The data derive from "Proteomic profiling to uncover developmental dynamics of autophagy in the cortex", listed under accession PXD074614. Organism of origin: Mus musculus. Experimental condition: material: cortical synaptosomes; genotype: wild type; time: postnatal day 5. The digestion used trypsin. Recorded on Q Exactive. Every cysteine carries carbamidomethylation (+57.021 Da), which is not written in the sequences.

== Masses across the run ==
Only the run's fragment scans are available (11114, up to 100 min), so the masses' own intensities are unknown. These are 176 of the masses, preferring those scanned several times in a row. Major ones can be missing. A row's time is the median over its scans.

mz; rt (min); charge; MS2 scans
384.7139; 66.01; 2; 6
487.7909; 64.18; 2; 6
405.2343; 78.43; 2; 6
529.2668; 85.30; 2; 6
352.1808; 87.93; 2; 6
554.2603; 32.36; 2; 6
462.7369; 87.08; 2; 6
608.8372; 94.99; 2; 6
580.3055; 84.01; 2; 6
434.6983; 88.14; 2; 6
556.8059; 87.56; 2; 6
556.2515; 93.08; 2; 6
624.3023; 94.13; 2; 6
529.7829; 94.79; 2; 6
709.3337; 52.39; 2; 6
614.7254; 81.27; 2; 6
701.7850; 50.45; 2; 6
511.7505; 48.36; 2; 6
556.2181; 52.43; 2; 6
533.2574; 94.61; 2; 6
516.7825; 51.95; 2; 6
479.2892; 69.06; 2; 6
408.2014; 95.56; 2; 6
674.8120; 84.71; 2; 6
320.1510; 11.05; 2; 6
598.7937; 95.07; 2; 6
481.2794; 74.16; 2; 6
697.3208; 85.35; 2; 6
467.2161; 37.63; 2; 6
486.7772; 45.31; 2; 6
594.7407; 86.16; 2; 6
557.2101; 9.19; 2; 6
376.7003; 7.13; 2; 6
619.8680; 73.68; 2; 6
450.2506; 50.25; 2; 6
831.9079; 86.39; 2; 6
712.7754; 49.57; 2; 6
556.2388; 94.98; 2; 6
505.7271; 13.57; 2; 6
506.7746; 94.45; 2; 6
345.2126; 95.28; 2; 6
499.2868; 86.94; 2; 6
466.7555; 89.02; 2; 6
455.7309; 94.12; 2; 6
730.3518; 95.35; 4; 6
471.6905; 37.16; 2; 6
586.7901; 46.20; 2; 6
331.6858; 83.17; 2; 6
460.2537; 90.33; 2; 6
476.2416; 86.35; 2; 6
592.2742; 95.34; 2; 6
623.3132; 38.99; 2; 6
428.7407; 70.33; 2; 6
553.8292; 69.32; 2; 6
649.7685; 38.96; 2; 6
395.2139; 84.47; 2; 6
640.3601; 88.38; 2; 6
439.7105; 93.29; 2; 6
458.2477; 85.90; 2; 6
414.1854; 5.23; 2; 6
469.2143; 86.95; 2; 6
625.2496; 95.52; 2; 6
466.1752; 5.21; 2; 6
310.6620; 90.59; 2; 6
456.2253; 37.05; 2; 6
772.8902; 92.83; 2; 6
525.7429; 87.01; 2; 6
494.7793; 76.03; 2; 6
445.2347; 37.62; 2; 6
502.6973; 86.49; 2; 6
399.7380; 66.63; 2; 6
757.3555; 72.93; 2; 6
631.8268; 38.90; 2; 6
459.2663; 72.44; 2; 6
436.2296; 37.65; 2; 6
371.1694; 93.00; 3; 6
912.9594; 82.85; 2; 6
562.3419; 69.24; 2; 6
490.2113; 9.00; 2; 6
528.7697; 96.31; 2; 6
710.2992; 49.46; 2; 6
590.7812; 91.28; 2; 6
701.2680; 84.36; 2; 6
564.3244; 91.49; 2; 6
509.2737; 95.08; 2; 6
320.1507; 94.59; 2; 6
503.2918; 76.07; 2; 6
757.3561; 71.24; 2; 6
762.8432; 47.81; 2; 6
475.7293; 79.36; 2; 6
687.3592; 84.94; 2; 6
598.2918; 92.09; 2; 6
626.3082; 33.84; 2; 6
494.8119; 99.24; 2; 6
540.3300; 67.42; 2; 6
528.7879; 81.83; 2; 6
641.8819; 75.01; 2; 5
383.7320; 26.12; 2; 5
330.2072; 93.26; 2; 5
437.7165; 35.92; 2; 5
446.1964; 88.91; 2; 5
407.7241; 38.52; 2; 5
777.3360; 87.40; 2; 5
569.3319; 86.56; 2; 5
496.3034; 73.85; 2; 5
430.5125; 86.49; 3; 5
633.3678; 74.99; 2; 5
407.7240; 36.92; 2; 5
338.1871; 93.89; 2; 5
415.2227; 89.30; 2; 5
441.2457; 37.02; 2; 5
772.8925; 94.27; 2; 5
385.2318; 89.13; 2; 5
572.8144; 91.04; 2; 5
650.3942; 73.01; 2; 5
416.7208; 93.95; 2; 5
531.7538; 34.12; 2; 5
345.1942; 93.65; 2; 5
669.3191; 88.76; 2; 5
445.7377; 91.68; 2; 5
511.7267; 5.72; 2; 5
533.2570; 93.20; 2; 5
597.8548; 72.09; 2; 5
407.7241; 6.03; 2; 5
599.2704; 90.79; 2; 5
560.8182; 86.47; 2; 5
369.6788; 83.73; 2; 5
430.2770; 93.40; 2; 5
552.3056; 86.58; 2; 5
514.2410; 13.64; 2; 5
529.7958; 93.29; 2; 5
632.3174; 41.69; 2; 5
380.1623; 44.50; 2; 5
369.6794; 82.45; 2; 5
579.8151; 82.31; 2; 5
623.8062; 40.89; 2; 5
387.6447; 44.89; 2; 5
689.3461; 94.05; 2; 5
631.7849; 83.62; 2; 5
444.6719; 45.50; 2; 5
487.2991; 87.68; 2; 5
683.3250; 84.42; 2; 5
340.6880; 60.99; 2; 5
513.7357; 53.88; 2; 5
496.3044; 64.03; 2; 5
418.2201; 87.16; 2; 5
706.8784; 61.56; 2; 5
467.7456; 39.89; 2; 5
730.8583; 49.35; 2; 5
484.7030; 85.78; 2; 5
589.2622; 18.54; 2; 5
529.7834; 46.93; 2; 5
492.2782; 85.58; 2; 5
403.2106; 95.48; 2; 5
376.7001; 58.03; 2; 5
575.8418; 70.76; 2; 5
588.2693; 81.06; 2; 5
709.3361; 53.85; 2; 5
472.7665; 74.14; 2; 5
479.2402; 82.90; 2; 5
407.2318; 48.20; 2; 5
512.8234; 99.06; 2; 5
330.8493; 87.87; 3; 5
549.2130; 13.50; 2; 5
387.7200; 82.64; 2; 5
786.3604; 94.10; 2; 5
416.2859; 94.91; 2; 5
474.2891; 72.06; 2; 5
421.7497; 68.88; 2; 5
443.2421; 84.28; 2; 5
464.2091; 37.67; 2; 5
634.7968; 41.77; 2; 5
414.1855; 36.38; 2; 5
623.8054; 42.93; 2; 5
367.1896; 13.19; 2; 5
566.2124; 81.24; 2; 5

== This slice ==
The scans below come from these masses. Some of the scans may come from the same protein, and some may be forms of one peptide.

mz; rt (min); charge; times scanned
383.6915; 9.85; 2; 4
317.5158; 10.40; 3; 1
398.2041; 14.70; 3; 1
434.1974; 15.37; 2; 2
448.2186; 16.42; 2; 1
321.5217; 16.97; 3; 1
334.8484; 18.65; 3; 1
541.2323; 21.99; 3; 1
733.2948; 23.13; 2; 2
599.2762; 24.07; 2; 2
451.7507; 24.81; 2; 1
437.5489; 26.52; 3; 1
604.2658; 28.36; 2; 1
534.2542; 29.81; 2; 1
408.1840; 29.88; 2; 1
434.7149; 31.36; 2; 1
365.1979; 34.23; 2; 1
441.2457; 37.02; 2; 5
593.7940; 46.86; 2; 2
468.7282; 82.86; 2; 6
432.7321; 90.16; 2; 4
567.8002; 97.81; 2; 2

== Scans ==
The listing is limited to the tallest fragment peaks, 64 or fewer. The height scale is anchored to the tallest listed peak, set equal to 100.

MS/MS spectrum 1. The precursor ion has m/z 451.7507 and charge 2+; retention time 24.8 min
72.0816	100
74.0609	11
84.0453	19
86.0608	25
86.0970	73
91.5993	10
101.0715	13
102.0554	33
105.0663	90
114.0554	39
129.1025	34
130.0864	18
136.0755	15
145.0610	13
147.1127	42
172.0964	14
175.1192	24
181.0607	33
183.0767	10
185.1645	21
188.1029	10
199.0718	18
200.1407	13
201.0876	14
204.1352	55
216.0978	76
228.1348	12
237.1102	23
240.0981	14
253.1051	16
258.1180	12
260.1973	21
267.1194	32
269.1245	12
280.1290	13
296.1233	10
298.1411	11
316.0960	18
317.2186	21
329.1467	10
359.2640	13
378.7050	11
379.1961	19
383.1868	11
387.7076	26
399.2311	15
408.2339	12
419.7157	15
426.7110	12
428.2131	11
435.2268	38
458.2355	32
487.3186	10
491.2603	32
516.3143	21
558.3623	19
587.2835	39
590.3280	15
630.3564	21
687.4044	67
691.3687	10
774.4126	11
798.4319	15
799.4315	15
Candidate peptides:
#1 SQEAQVLK, very strong, 99%
Marked peaks: imm. V (72.08) | imm. E-H2O (84.05) | imm. L/I (86.10) | imm. Q (101.07) | imm. E (102.06) | y1-H2O (129.10) | y1-NH3 (130.09) | y1 (147.11) | a2 (188.10) | b2-NH3 (199.07) | b2 (216.10) | y2 (260.20) | int(QEA) (329.15) | y3 (359.26) | y7-H2O(2+) (399.23) | y7(2+) (408.23) | int(EAQV) (428.21) | y4 (487.32) | y5 (558.36) | y6 (687.40) | y7-NH3 (798.43) | y7-NH3 isotope (799.43)

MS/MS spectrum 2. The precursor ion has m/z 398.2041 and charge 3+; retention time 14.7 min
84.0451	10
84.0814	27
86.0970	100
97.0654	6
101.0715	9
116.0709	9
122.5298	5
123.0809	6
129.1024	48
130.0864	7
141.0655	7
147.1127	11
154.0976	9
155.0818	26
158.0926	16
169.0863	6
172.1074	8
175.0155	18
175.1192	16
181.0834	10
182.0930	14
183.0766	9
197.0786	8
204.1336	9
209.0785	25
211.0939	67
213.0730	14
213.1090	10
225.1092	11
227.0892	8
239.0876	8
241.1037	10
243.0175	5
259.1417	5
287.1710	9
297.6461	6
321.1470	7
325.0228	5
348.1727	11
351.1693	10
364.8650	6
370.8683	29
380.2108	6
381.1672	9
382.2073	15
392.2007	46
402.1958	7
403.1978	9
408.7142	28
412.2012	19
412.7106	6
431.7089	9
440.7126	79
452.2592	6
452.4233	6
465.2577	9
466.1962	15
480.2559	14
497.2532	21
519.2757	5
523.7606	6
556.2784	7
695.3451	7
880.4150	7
Candidate peptides:
#1 QALGGATKDM[+15.9949]GK, very strong, 99%
Marked peaks: imm. Q-NH3 (84.05) | imm. K-NH3 (84.08) | imm. L/I (86.10) | a1 (101.07) | y1-H2O (129.10) | y1-NH3 (130.09) | y1 (147.11) | a2 (172.11) | b2-H2O (182.09) | b2-NH3 (183.08) | y2 (204.13) | y3-CH4SO (287.17) | y5(2+) (297.65) | y6(2+) (348.17) | y3 (351.17) | p-H2O(3+) (392.20) | y4-CH4SO (402.20) | y8-H2O(2+) (403.20) | y9-CH4SO(2+) (408.71) | y8(2+) (412.20) | y9-H2O(2+) (431.71) | y9(2+) (440.71) | y10-CH4SO(2+) (465.26) | y4 (466.20) | b6-H2O (480.26) | y10(2+) (497.25) | y6 (695.35) | y9 (880.42)

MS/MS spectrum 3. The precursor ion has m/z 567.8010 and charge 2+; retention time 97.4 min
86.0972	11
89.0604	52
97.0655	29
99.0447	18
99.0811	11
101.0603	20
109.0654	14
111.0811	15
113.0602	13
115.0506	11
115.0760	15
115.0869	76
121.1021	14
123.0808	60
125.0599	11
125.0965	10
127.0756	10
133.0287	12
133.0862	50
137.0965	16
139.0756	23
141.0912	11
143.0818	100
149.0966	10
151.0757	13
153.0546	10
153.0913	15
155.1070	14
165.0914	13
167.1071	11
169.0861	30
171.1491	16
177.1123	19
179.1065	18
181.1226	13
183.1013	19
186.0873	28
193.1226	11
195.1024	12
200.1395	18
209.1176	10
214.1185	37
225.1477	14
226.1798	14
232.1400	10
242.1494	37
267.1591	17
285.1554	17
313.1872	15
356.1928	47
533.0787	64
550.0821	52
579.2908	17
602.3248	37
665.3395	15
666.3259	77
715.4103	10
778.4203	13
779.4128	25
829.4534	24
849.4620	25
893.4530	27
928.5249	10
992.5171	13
Candidate peptides:
#1 [+43.0058]-VVNISSM[+15.9949]LGR, strong, 85%
Marked peaks: imm. L/I (86.10) | a1 (115.09) | b1 (143.08) | y2 (232.14) | b2 (242.15) | b3 (356.19) | y5 (579.29) | y6-CH4SO (602.32) | y6 (666.33) | y7-CH4SO (715.41) | y7 (779.41) | y8-CH4SO (829.45) | y8 (893.45) | y9-CH4SO (928.52) | y9 (992.52)

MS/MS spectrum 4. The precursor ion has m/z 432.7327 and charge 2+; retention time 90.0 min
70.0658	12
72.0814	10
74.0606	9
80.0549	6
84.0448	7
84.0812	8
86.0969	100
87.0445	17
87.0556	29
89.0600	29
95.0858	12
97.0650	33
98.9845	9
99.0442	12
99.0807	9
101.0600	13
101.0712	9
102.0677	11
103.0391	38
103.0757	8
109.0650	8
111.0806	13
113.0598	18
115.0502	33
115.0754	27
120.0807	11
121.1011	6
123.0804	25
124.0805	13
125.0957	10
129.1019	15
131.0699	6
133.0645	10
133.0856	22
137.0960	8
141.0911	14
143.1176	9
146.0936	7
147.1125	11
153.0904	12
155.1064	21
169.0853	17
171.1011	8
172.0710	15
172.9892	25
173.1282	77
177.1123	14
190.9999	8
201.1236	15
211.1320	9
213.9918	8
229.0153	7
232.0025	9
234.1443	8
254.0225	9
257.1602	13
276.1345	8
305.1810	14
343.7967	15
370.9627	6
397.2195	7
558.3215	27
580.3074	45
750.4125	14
Candidate peptides:
#1 [+43.0058]-AGIFQSAK, strong, 85%
Marked peaks: imm. Q-NH3 (84.04) | imm. K-NH3 (84.08) | imm. L/I (86.10) | a1 (87.06) | imm. Q (101.07) | b1 (115.05) | imm. F (120.08) | y1-H2O (129.10) | y1 (147.11) | b2 (172.07) | y2-NH3 (201.12) | a3 (257.16) | y3 (305.18) | y5 (580.31) | y7 (750.41)

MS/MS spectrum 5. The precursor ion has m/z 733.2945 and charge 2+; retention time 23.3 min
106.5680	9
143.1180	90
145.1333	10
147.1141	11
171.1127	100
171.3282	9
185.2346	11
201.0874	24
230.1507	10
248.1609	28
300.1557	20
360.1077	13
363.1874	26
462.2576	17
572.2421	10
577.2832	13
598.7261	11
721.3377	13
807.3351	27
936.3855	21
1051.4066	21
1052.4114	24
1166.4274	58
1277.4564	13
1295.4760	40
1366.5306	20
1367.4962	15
Candidate peptides:
#1 VAEDDEDDDVDTK, very strong, 99%
Marked peaks: a2 (143.12) | y1 (147.11) | b2 (171.11) | int(AE) (201.09) | y2-H2O (230.15) | y2 (248.16) | b3 (300.16) | y3 (363.19) | y4 (462.26) | y5 (577.28) | y7 (807.34) | y8 (936.39) | y9 (1051.41) | y9 isotope (1052.41) | y10 (1166.43) | y11-H2O (1277.46) | y11 (1295.48)

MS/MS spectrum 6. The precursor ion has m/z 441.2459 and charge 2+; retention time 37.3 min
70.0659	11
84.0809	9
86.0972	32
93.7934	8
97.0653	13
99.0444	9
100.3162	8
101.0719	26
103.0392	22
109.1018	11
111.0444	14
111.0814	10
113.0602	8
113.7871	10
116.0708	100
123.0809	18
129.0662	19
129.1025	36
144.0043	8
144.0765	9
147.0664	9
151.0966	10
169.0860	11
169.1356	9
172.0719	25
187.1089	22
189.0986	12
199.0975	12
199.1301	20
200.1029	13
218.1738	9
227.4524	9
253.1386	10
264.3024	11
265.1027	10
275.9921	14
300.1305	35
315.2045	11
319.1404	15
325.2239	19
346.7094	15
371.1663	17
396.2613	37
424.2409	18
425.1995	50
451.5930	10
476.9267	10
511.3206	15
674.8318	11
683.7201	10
Candidate peptides:
#1 [+43.0058]-GAQAPVKAP, strong, 90%
Marked peaks: imm. P (70.07) | imm. K-NH3 (84.08) | imm. Q (101.07) | y1 (116.07) | a2 (144.08) | b2 (172.07) | y2 (187.11) | b3 (300.13) | y3 (315.20) | int(PVK) (325.22) | b4 (371.17) | y4-H2O (396.26) | y5 (511.32)

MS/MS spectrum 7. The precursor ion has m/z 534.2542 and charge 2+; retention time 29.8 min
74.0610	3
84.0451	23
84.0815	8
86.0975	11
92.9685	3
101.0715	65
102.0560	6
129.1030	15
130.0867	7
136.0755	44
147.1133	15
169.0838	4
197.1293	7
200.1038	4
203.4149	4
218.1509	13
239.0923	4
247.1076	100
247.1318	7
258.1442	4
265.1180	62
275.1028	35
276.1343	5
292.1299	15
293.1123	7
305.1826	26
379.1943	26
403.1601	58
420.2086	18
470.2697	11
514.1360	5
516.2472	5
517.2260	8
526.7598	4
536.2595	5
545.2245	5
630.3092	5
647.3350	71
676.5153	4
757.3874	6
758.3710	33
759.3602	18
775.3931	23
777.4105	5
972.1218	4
Candidate peptides:
#1 EYQLNDSAK, very strong, 99%
Marked peaks: imm. E-H2O (84.05) | imm. K-NH3 (84.08) | imm. L/I (86.10) | imm. Q (101.07) | a1 (102.06) | y1-H2O (129.10) | y1-NH3 (130.09) | imm. Y (136.08) | y1 (147.11) | y2 (218.15) | a2 (265.12) | b2-H2O (275.10) | int(YQ) (292.13) | b2 (293.11) | y3 (305.18) | y7-H2O(2+) (379.19) | b3-H2O (403.16) | y4 (420.21) | b4-H2O (516.25) | b4-NH3 (517.23) | y6-NH3 (630.31) | y6 (647.34) | y7-H2O (757.39) | y7-NH3 (758.37) | y7 (775.39)

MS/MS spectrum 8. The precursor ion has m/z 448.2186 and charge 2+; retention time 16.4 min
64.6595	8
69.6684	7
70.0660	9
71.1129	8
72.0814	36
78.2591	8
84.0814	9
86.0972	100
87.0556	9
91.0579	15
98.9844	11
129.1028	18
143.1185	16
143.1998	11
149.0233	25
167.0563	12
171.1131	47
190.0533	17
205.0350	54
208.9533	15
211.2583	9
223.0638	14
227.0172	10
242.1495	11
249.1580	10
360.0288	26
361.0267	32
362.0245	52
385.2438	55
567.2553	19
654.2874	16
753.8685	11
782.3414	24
Candidate peptides:
#1 LGASSASM[+15.9949]R, very strong, 99%
Marked peaks: imm. L/I (86.10) | a2 (143.12) | b2 (171.11) | b3 (242.15) | y5 (567.26) | y6 (654.29) | y8 (782.34)

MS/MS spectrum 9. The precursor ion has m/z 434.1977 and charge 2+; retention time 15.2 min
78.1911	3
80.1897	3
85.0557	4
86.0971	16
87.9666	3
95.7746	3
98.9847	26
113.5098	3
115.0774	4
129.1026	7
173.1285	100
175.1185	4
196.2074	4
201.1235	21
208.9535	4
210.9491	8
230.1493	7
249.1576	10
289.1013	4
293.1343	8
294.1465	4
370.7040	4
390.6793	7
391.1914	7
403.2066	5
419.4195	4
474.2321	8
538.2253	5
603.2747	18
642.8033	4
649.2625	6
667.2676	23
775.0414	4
Candidate peptides:
#1 SLEM[+15.9949]SER, very strong, 99%
Marked peaks: imm. L/I (86.10) | a2 (173.13) | y1 (175.12) | b2 (201.12) | y6(2+) (390.68) | y3 (391.19) | y4 (538.23) | y5-H2O (649.26) | y5 (667.27)

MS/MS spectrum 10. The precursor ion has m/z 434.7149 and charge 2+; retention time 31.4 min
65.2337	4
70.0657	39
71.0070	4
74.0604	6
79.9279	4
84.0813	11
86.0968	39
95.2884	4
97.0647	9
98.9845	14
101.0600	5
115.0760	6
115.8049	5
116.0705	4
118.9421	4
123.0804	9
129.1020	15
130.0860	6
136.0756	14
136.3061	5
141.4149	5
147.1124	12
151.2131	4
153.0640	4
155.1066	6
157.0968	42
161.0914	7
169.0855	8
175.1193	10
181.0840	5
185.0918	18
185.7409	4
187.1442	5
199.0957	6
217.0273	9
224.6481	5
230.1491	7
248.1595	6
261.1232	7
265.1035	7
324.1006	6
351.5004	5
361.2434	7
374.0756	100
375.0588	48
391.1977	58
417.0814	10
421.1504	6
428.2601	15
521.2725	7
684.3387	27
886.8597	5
Candidate peptides:
#1 SPYCITK, very strong, 99%
Marked peaks: imm. P (70.07) | imm. T (74.06) | imm. K-NH3 (84.08) | imm. L/I (86.10) | y1-H2O (129.10) | y1-NH3 (130.09) | imm. Y (136.08) | y1 (147.11) | a2 (157.10) | b2 (185.09) | y2-H2O (230.15) | y2 (248.16) | int(PY) (261.12) | int(YC) (324.10) | y3 (361.24) | y6(2+) (391.20) | int(PYC) (421.15) | y4 (521.27) | y5 (684.34)

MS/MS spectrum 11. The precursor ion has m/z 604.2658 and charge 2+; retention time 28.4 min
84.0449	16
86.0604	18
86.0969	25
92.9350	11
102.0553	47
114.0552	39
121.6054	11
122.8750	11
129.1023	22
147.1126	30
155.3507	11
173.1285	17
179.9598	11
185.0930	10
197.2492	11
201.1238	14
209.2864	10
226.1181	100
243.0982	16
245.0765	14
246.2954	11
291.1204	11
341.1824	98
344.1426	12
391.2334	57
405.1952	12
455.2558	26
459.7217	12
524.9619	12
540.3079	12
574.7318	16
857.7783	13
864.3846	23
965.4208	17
Candidate peptides:
#1 [+42.0106]-AETNNECSIK, strong, 90%
Marked peaks: imm. E-H2O (84.04) | a1 (86.06) | imm. L/I (86.10) | imm. E (102.06) | b1 (114.06) | y1-H2O (129.10) | y1 (147.11) | b2 (243.10) | b3 (344.14) | y7 (864.38) | y8 (965.42)

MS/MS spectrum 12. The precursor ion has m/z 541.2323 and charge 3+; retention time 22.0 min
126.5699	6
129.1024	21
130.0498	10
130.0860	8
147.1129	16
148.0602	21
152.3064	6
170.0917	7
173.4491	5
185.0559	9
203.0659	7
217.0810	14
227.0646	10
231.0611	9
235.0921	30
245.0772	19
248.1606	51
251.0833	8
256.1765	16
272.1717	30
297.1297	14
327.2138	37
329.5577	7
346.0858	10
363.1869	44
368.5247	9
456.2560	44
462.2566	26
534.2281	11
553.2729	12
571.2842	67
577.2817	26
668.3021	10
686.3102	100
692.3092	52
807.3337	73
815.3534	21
Compared with scan 5, this peptide measures about 156.10 Da heavier. The peaks in common include that scan's y1, y2, y3, y4, y5 and y7. Moved by the same mass: that scan's b2 to 327.21 (b3 here), b3 to 456.26 (b4 here).
Candidate peptides:
#1 RVAEDDEDDDVDTK, very strong, 99%
Marked peaks: y1-H2O (129.10) | y1-NH3 (130.09) | y1 (147.11) | int(DD-CO) (203.07) | int(DT) (217.08) | int(ED-H2O) (227.06) | int(DD) (231.06) | int(ED) (245.08) | y2 (248.16) | b2 (256.18) | b3 (327.21) | int(DDD) (346.09) | y3 (363.19) | b4 (456.26) | y4 (462.26) | b5-H2O (553.27) | b5 (571.28) | y5 (577.28) | b6-H2O (668.30) | b6 (686.31) | y6 (692.31) | y7 (807.33) | b7 (815.35)

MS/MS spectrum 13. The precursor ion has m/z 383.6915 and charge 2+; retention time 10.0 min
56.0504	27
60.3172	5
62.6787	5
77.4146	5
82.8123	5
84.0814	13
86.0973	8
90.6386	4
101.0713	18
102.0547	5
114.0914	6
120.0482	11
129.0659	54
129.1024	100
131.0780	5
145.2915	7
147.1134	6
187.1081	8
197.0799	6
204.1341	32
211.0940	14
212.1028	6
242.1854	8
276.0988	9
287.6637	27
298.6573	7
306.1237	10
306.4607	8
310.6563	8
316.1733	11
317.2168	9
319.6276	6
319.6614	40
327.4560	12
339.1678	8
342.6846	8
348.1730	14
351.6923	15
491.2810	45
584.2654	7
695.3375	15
Candidate peptides:
#1 AGM[+15.9949]SSLKG, very strong, 99%
Marked peaks: imm. K-NH3 (84.08) | imm. L/I (86.10) | a2 (101.07) | b2 (129.07) | y2-NH3 (187.11) | y2 (204.13) | b3-CH4SO (212.10) | int(LK) (242.19) | b3 (276.10) | y6-CH4SO(2+) (287.66) | y6-H2O(2+) (310.66) | y7-CH4SO(2+) (316.17) | y3 (317.22) | y6(2+) (319.66) | y7-H2O(2+) (339.17) | y7(2+) (348.17) | p-CH4SO(2+) (351.69) | y5 (491.28) | y7 (695.34)

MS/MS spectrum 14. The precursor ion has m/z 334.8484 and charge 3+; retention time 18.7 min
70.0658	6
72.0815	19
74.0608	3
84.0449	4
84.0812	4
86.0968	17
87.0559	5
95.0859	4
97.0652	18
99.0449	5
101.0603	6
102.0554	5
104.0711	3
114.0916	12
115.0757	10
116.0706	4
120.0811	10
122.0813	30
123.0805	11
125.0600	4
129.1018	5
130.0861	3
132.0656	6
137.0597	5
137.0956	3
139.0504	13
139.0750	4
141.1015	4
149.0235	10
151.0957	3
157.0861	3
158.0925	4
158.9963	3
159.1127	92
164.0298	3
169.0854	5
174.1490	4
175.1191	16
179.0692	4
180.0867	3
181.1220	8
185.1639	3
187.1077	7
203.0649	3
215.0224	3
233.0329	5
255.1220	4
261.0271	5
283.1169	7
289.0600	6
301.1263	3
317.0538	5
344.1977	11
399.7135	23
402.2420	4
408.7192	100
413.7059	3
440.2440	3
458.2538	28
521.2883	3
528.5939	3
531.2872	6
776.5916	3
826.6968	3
Candidate peptides:
#1 SVERENIR, very strong, 99%
Marked peaks: imm. V (72.08) | imm. E-H2O (84.04) | imm. L/I (86.10) | imm. N (87.06) | imm. E (102.06) | y1-NH3 (158.09) | a2 (159.11) | y1 (175.12) | b2 (187.11) | y5(2+) (344.20) | y6-H2O(2+) (399.71) | y3 (402.24) | y6(2+) (408.72) | y7(2+) (458.25) | y4 (531.29)

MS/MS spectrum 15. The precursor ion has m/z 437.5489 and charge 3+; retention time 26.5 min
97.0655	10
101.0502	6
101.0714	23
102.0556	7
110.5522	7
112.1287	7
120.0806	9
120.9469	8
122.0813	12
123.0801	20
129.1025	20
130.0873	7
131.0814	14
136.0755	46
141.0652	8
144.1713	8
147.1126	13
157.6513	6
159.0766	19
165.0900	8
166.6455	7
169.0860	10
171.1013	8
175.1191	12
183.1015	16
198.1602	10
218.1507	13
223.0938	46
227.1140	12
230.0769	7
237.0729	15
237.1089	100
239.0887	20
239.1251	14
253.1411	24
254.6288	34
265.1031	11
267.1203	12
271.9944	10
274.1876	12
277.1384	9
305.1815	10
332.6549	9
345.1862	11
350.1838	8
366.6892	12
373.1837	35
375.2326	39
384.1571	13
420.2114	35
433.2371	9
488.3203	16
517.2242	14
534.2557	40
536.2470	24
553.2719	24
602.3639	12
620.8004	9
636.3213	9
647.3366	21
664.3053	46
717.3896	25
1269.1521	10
Against scan 7, this peptide measures about 243.13 Da heavier. Shared peaks include that scan's y1, y2, y3, y4 and y6. Moved by the same mass: that scan's b2 to 536.25 (b4 here).
Candidate peptides:
#1 SREYQLNDSAK, very strong, 99%
Marked peaks: imm. Q (101.07) | imm. E (102.06) | y1-H2O (129.10) | y1-NH3 (130.09) | imm. Y (136.08) | y1 (147.11) | y2 (218.15) | b2-NH3 (227.11) | y3 (305.18) | b5(2+) (332.65) | a3 (345.19) | b3 (373.18) | y4 (420.21) | y5-NH3 (517.22) | y5 (534.26) | b4 (536.25) | y6 (647.34) | b5 (664.31)

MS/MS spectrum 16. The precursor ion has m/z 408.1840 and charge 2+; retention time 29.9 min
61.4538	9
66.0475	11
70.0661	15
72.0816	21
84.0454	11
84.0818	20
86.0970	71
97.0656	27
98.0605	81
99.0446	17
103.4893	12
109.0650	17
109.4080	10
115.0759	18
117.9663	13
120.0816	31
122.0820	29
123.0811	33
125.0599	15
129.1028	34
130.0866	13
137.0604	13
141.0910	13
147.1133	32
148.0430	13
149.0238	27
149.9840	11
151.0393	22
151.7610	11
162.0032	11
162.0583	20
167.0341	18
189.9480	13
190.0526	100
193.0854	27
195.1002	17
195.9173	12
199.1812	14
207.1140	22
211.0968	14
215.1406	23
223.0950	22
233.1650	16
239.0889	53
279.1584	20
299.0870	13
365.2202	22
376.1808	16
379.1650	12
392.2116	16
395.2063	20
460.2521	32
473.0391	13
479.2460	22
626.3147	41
Candidate peptides:
#1 [+42.0106]-M[+15.9949]FSSSAK, very strong, 99%
Marked peaks: imm. K-NH3 (84.08) | imm. F (120.08) | y1-H2O (129.10) | y1-NH3 (130.09) | y1 (147.11) | a1 (162.06) | b1 (190.05) | y4 (392.21) | y5 (479.25) | y6 (626.31)

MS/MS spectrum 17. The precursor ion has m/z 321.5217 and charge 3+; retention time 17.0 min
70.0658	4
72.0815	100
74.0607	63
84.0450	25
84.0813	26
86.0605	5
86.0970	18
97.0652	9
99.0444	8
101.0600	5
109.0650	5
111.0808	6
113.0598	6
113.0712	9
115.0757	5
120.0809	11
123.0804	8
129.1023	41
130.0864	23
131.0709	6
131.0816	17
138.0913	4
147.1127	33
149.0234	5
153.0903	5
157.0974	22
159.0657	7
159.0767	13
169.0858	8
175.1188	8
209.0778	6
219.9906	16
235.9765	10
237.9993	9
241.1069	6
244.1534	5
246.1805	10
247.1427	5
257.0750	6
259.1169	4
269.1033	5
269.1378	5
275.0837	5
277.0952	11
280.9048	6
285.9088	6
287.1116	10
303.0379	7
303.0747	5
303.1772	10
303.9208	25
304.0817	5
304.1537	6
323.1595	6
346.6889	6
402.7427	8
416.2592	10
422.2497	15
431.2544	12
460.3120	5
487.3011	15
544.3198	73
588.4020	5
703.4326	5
Candidate peptides:
#1 TGTDKTLVK, very strong, 99%
Marked peaks: imm. V (72.08) | y1(2+) (74.06) | imm. K-NH3 (84.08) | imm. L/I (86.10) | y1-H2O (129.10) | y1-NH3 (130.09) | a2 (131.08) | y1 (147.11) | b2 (159.08) | y2 (246.18) | y7(2+) (402.74) | y8-H2O(2+) (422.25) | y8(2+) (431.25) | y4 (460.31) | y5 (588.40) | y6 (703.43)

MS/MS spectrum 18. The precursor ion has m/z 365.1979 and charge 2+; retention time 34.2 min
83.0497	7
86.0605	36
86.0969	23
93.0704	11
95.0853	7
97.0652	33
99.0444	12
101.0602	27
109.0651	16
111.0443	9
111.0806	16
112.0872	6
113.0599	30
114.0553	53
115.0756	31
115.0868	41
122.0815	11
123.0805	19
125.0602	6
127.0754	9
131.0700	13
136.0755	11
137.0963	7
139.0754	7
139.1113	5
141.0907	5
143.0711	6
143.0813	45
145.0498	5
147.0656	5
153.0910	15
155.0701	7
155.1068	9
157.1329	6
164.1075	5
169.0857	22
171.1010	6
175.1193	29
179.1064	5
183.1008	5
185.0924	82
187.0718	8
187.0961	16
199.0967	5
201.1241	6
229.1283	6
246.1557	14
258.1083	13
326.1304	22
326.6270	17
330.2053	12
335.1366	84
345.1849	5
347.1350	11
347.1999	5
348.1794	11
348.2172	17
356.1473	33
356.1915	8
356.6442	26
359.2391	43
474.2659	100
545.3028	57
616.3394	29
Candidate peptides:
#1 [+42.0106]-AAADIAR, very strong, 99%
Marked peaks: a1 (86.06) | imm. L/I (86.10) | imm. R-NH3 (112.09) | b1 (114.06) | y1 (175.12) | b2 (185.09) | y2-NH3 (229.13) | y2 (246.16) | int(AAD) (258.11) | p-H2O(2+) (356.19) | y3 (359.24) | y4 (474.27) | y5 (545.30) | y6 (616.34)

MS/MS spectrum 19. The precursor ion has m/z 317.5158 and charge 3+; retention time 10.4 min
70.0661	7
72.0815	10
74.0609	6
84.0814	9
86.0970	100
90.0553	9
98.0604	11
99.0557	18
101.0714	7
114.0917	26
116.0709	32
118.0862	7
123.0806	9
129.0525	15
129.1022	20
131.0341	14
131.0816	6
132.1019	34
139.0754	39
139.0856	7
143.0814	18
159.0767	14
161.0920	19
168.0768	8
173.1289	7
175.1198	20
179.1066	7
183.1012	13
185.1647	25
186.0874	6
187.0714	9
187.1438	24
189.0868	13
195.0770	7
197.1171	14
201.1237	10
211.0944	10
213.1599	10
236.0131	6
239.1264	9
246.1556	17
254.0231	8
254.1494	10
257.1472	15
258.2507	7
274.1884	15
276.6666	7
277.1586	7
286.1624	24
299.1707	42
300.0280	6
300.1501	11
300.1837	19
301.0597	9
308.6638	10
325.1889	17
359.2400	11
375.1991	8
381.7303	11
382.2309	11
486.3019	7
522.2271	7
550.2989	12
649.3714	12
Candidate peptides:
#1 STIVKQM[+15.9949]K, strong, 95%
Marked peaks: imm. V (72.08) | y1(2+) (74.06) | imm. K-NH3 (84.08) | imm. L/I (86.10) | imm. Q (101.07) | y1-H2O (129.10) | a2 (161.09) | b2 (189.09) | y5(2+) (325.19) | y6(2+) (381.73) | y4-CH4SO (486.30) | y4 (550.30) | y5 (649.37)

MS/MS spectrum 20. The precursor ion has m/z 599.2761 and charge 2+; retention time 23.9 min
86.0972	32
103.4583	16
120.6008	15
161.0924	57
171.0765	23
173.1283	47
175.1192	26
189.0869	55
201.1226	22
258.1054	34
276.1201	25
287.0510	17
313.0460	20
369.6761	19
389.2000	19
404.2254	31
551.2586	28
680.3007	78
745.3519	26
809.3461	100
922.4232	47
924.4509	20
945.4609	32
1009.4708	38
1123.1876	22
Candidate peptides:
#1 TSSLEEM[+15.9949]TQR, very strong, 99%
Marked peaks: imm. L/I (86.10) | a2 (161.09) | b2-H2O (171.08) | int(SL-CO) (173.13) | y1 (175.12) | b2 (189.09) | int(SL) (201.12) | b3-H2O (258.11) | b3 (276.12) | b4 (389.20) | y3 (404.23) | y4 (551.26) | y5 (680.30) | y6-CH4SO (745.35) | y6 (809.35) | y7 (922.42) | y8-CH4SO (945.46) | y8 (1009.47)

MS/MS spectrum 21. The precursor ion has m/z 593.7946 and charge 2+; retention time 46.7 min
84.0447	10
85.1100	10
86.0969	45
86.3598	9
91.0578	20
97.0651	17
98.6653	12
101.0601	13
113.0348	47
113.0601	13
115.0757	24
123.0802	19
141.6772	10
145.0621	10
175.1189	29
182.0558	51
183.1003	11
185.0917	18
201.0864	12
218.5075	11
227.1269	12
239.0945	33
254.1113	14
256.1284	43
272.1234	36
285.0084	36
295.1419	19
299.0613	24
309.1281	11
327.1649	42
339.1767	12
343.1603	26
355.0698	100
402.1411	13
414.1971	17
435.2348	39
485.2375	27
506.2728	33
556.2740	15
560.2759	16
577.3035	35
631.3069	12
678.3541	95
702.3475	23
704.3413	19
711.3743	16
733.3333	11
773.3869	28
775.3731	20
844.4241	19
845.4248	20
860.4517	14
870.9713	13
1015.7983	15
Candidate peptides:
#1 [+42.0106]-GTAAAAAAAGEGAR, very strong, 99%
Marked peaks: imm. E-H2O (84.04) | y1 (175.12) | b2 (201.09) | b3-H2O (254.11) | b3 (272.12) | b4 (343.16) | b5 (414.20) | b6 (485.24) | b7 (556.27) | y6 (560.28) | y7 (631.31) | y8 (702.35) | y9 (773.39) | y10 (844.42) | y10 isotope (845.42)

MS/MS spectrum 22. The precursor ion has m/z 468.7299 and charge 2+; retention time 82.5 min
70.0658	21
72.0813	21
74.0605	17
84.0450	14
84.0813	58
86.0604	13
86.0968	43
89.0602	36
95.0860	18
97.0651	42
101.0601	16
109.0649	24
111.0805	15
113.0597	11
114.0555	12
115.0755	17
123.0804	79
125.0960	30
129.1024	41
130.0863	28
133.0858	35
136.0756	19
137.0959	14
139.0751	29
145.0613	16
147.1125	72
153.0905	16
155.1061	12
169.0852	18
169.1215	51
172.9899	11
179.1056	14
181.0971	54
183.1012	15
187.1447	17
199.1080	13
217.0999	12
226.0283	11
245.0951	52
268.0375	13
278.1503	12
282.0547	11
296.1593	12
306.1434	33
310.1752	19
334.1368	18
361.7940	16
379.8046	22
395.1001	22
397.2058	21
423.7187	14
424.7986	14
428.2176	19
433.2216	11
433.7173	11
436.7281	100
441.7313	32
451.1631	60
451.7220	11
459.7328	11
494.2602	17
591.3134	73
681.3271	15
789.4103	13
Candidate peptides:
#1 M[+15.9949]PTPPSYK, very strong, 99%
Marked peaks: imm. P (70.07) | imm. T (74.06) | imm. K-NH3 (84.08) | y1-H2O (129.10) | y1-NH3 (130.09) | imm. Y (136.08) | y1 (147.11) | b2-CH4SO (181.10) | a2 (217.10) | b2 (245.10) | y5(2+) (296.16) | y2 (310.18) | y3 (397.21) | p-CH4SO(2+) (436.73) | y4 (494.26) | y5 (591.31) | y7 (789.41)

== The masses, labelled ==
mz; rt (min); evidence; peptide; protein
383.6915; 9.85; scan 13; AGM[+15.9949]SSLKG; Cct6a
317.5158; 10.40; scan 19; STIVKQM[+15.9949]K; Gnao1 (or a close relative)
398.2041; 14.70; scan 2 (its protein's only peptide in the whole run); QALGGATKDM[+15.9949]GK; Cplx1 (or a close relative) (rests on one peptide)
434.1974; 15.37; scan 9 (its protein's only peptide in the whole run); SLEM[+15.9949]SER; Prkar2a (rests on one peptide)
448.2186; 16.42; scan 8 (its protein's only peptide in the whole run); LGASSASM[+15.9949]R; Iglon5 (rests on one peptide)
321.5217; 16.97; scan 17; TGTDKTLVK; Cotl1
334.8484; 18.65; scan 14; SVERENIR; Fam136a
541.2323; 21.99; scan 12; RVAEDDEDDDVDTK; Ptma
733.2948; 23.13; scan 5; VAEDDEDDDVDTK; Ptma
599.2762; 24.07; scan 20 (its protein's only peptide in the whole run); TSSLEEM[+15.9949]TQR; Macf1 (rests on one peptide)
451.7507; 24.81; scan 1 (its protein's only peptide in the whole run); SQEAQVLK; Stmn2 (rests on one peptide)
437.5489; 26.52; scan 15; SREYQLNDSAK; Gnao1
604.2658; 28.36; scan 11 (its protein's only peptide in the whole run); [+42.0106]-AETNNECSIK; Kif5a (rests on one peptide)
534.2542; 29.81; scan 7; EYQLNDSAK; Gnao1
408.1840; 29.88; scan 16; [+42.0106]-M[+15.9949]FSSSAK; Rps7
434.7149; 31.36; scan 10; SPYCITK; Bdh1
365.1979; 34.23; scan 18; [+42.0106]-AAADIAR; Septin6
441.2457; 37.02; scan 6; [+43.0058]-GAQAPVKAP; Rpl29
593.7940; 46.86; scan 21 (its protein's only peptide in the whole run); [+42.0106]-GTAAAAAAAGEGAR; Nipa1 (rests on one peptide)
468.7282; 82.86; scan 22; M[+15.9949]PTPPSYK; Tkt
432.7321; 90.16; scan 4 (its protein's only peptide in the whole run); [+43.0058]-AGIFQSAK; Cox6c (rests on one peptide)
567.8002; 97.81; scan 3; [+43.0058]-VVNISSM[+15.9949]LGR; Bdh1

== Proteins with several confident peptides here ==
- Scans 3 and 10: 2 peptides of D-beta-hydroxybutyrate dehydrogenase, mitochondrial (Bdh1, Q80XN0). These scans cover residues 190-199 and 206-212 of its 343 residues.
- Scans 5 and 12: 2 peptides of Prothymosin alpha (Ptma, P26350). These scans cover residues 90-103 of its 111 residues.
- Scans 7, 15 and 19: 3 peptides of Guanine nucleotide-binding protein G(o) subunit alpha (Gnao1, P18872). These scans cover residues 47-54 and 144-154 of its 354 residues. 1 of the peptides could also come from a close relative.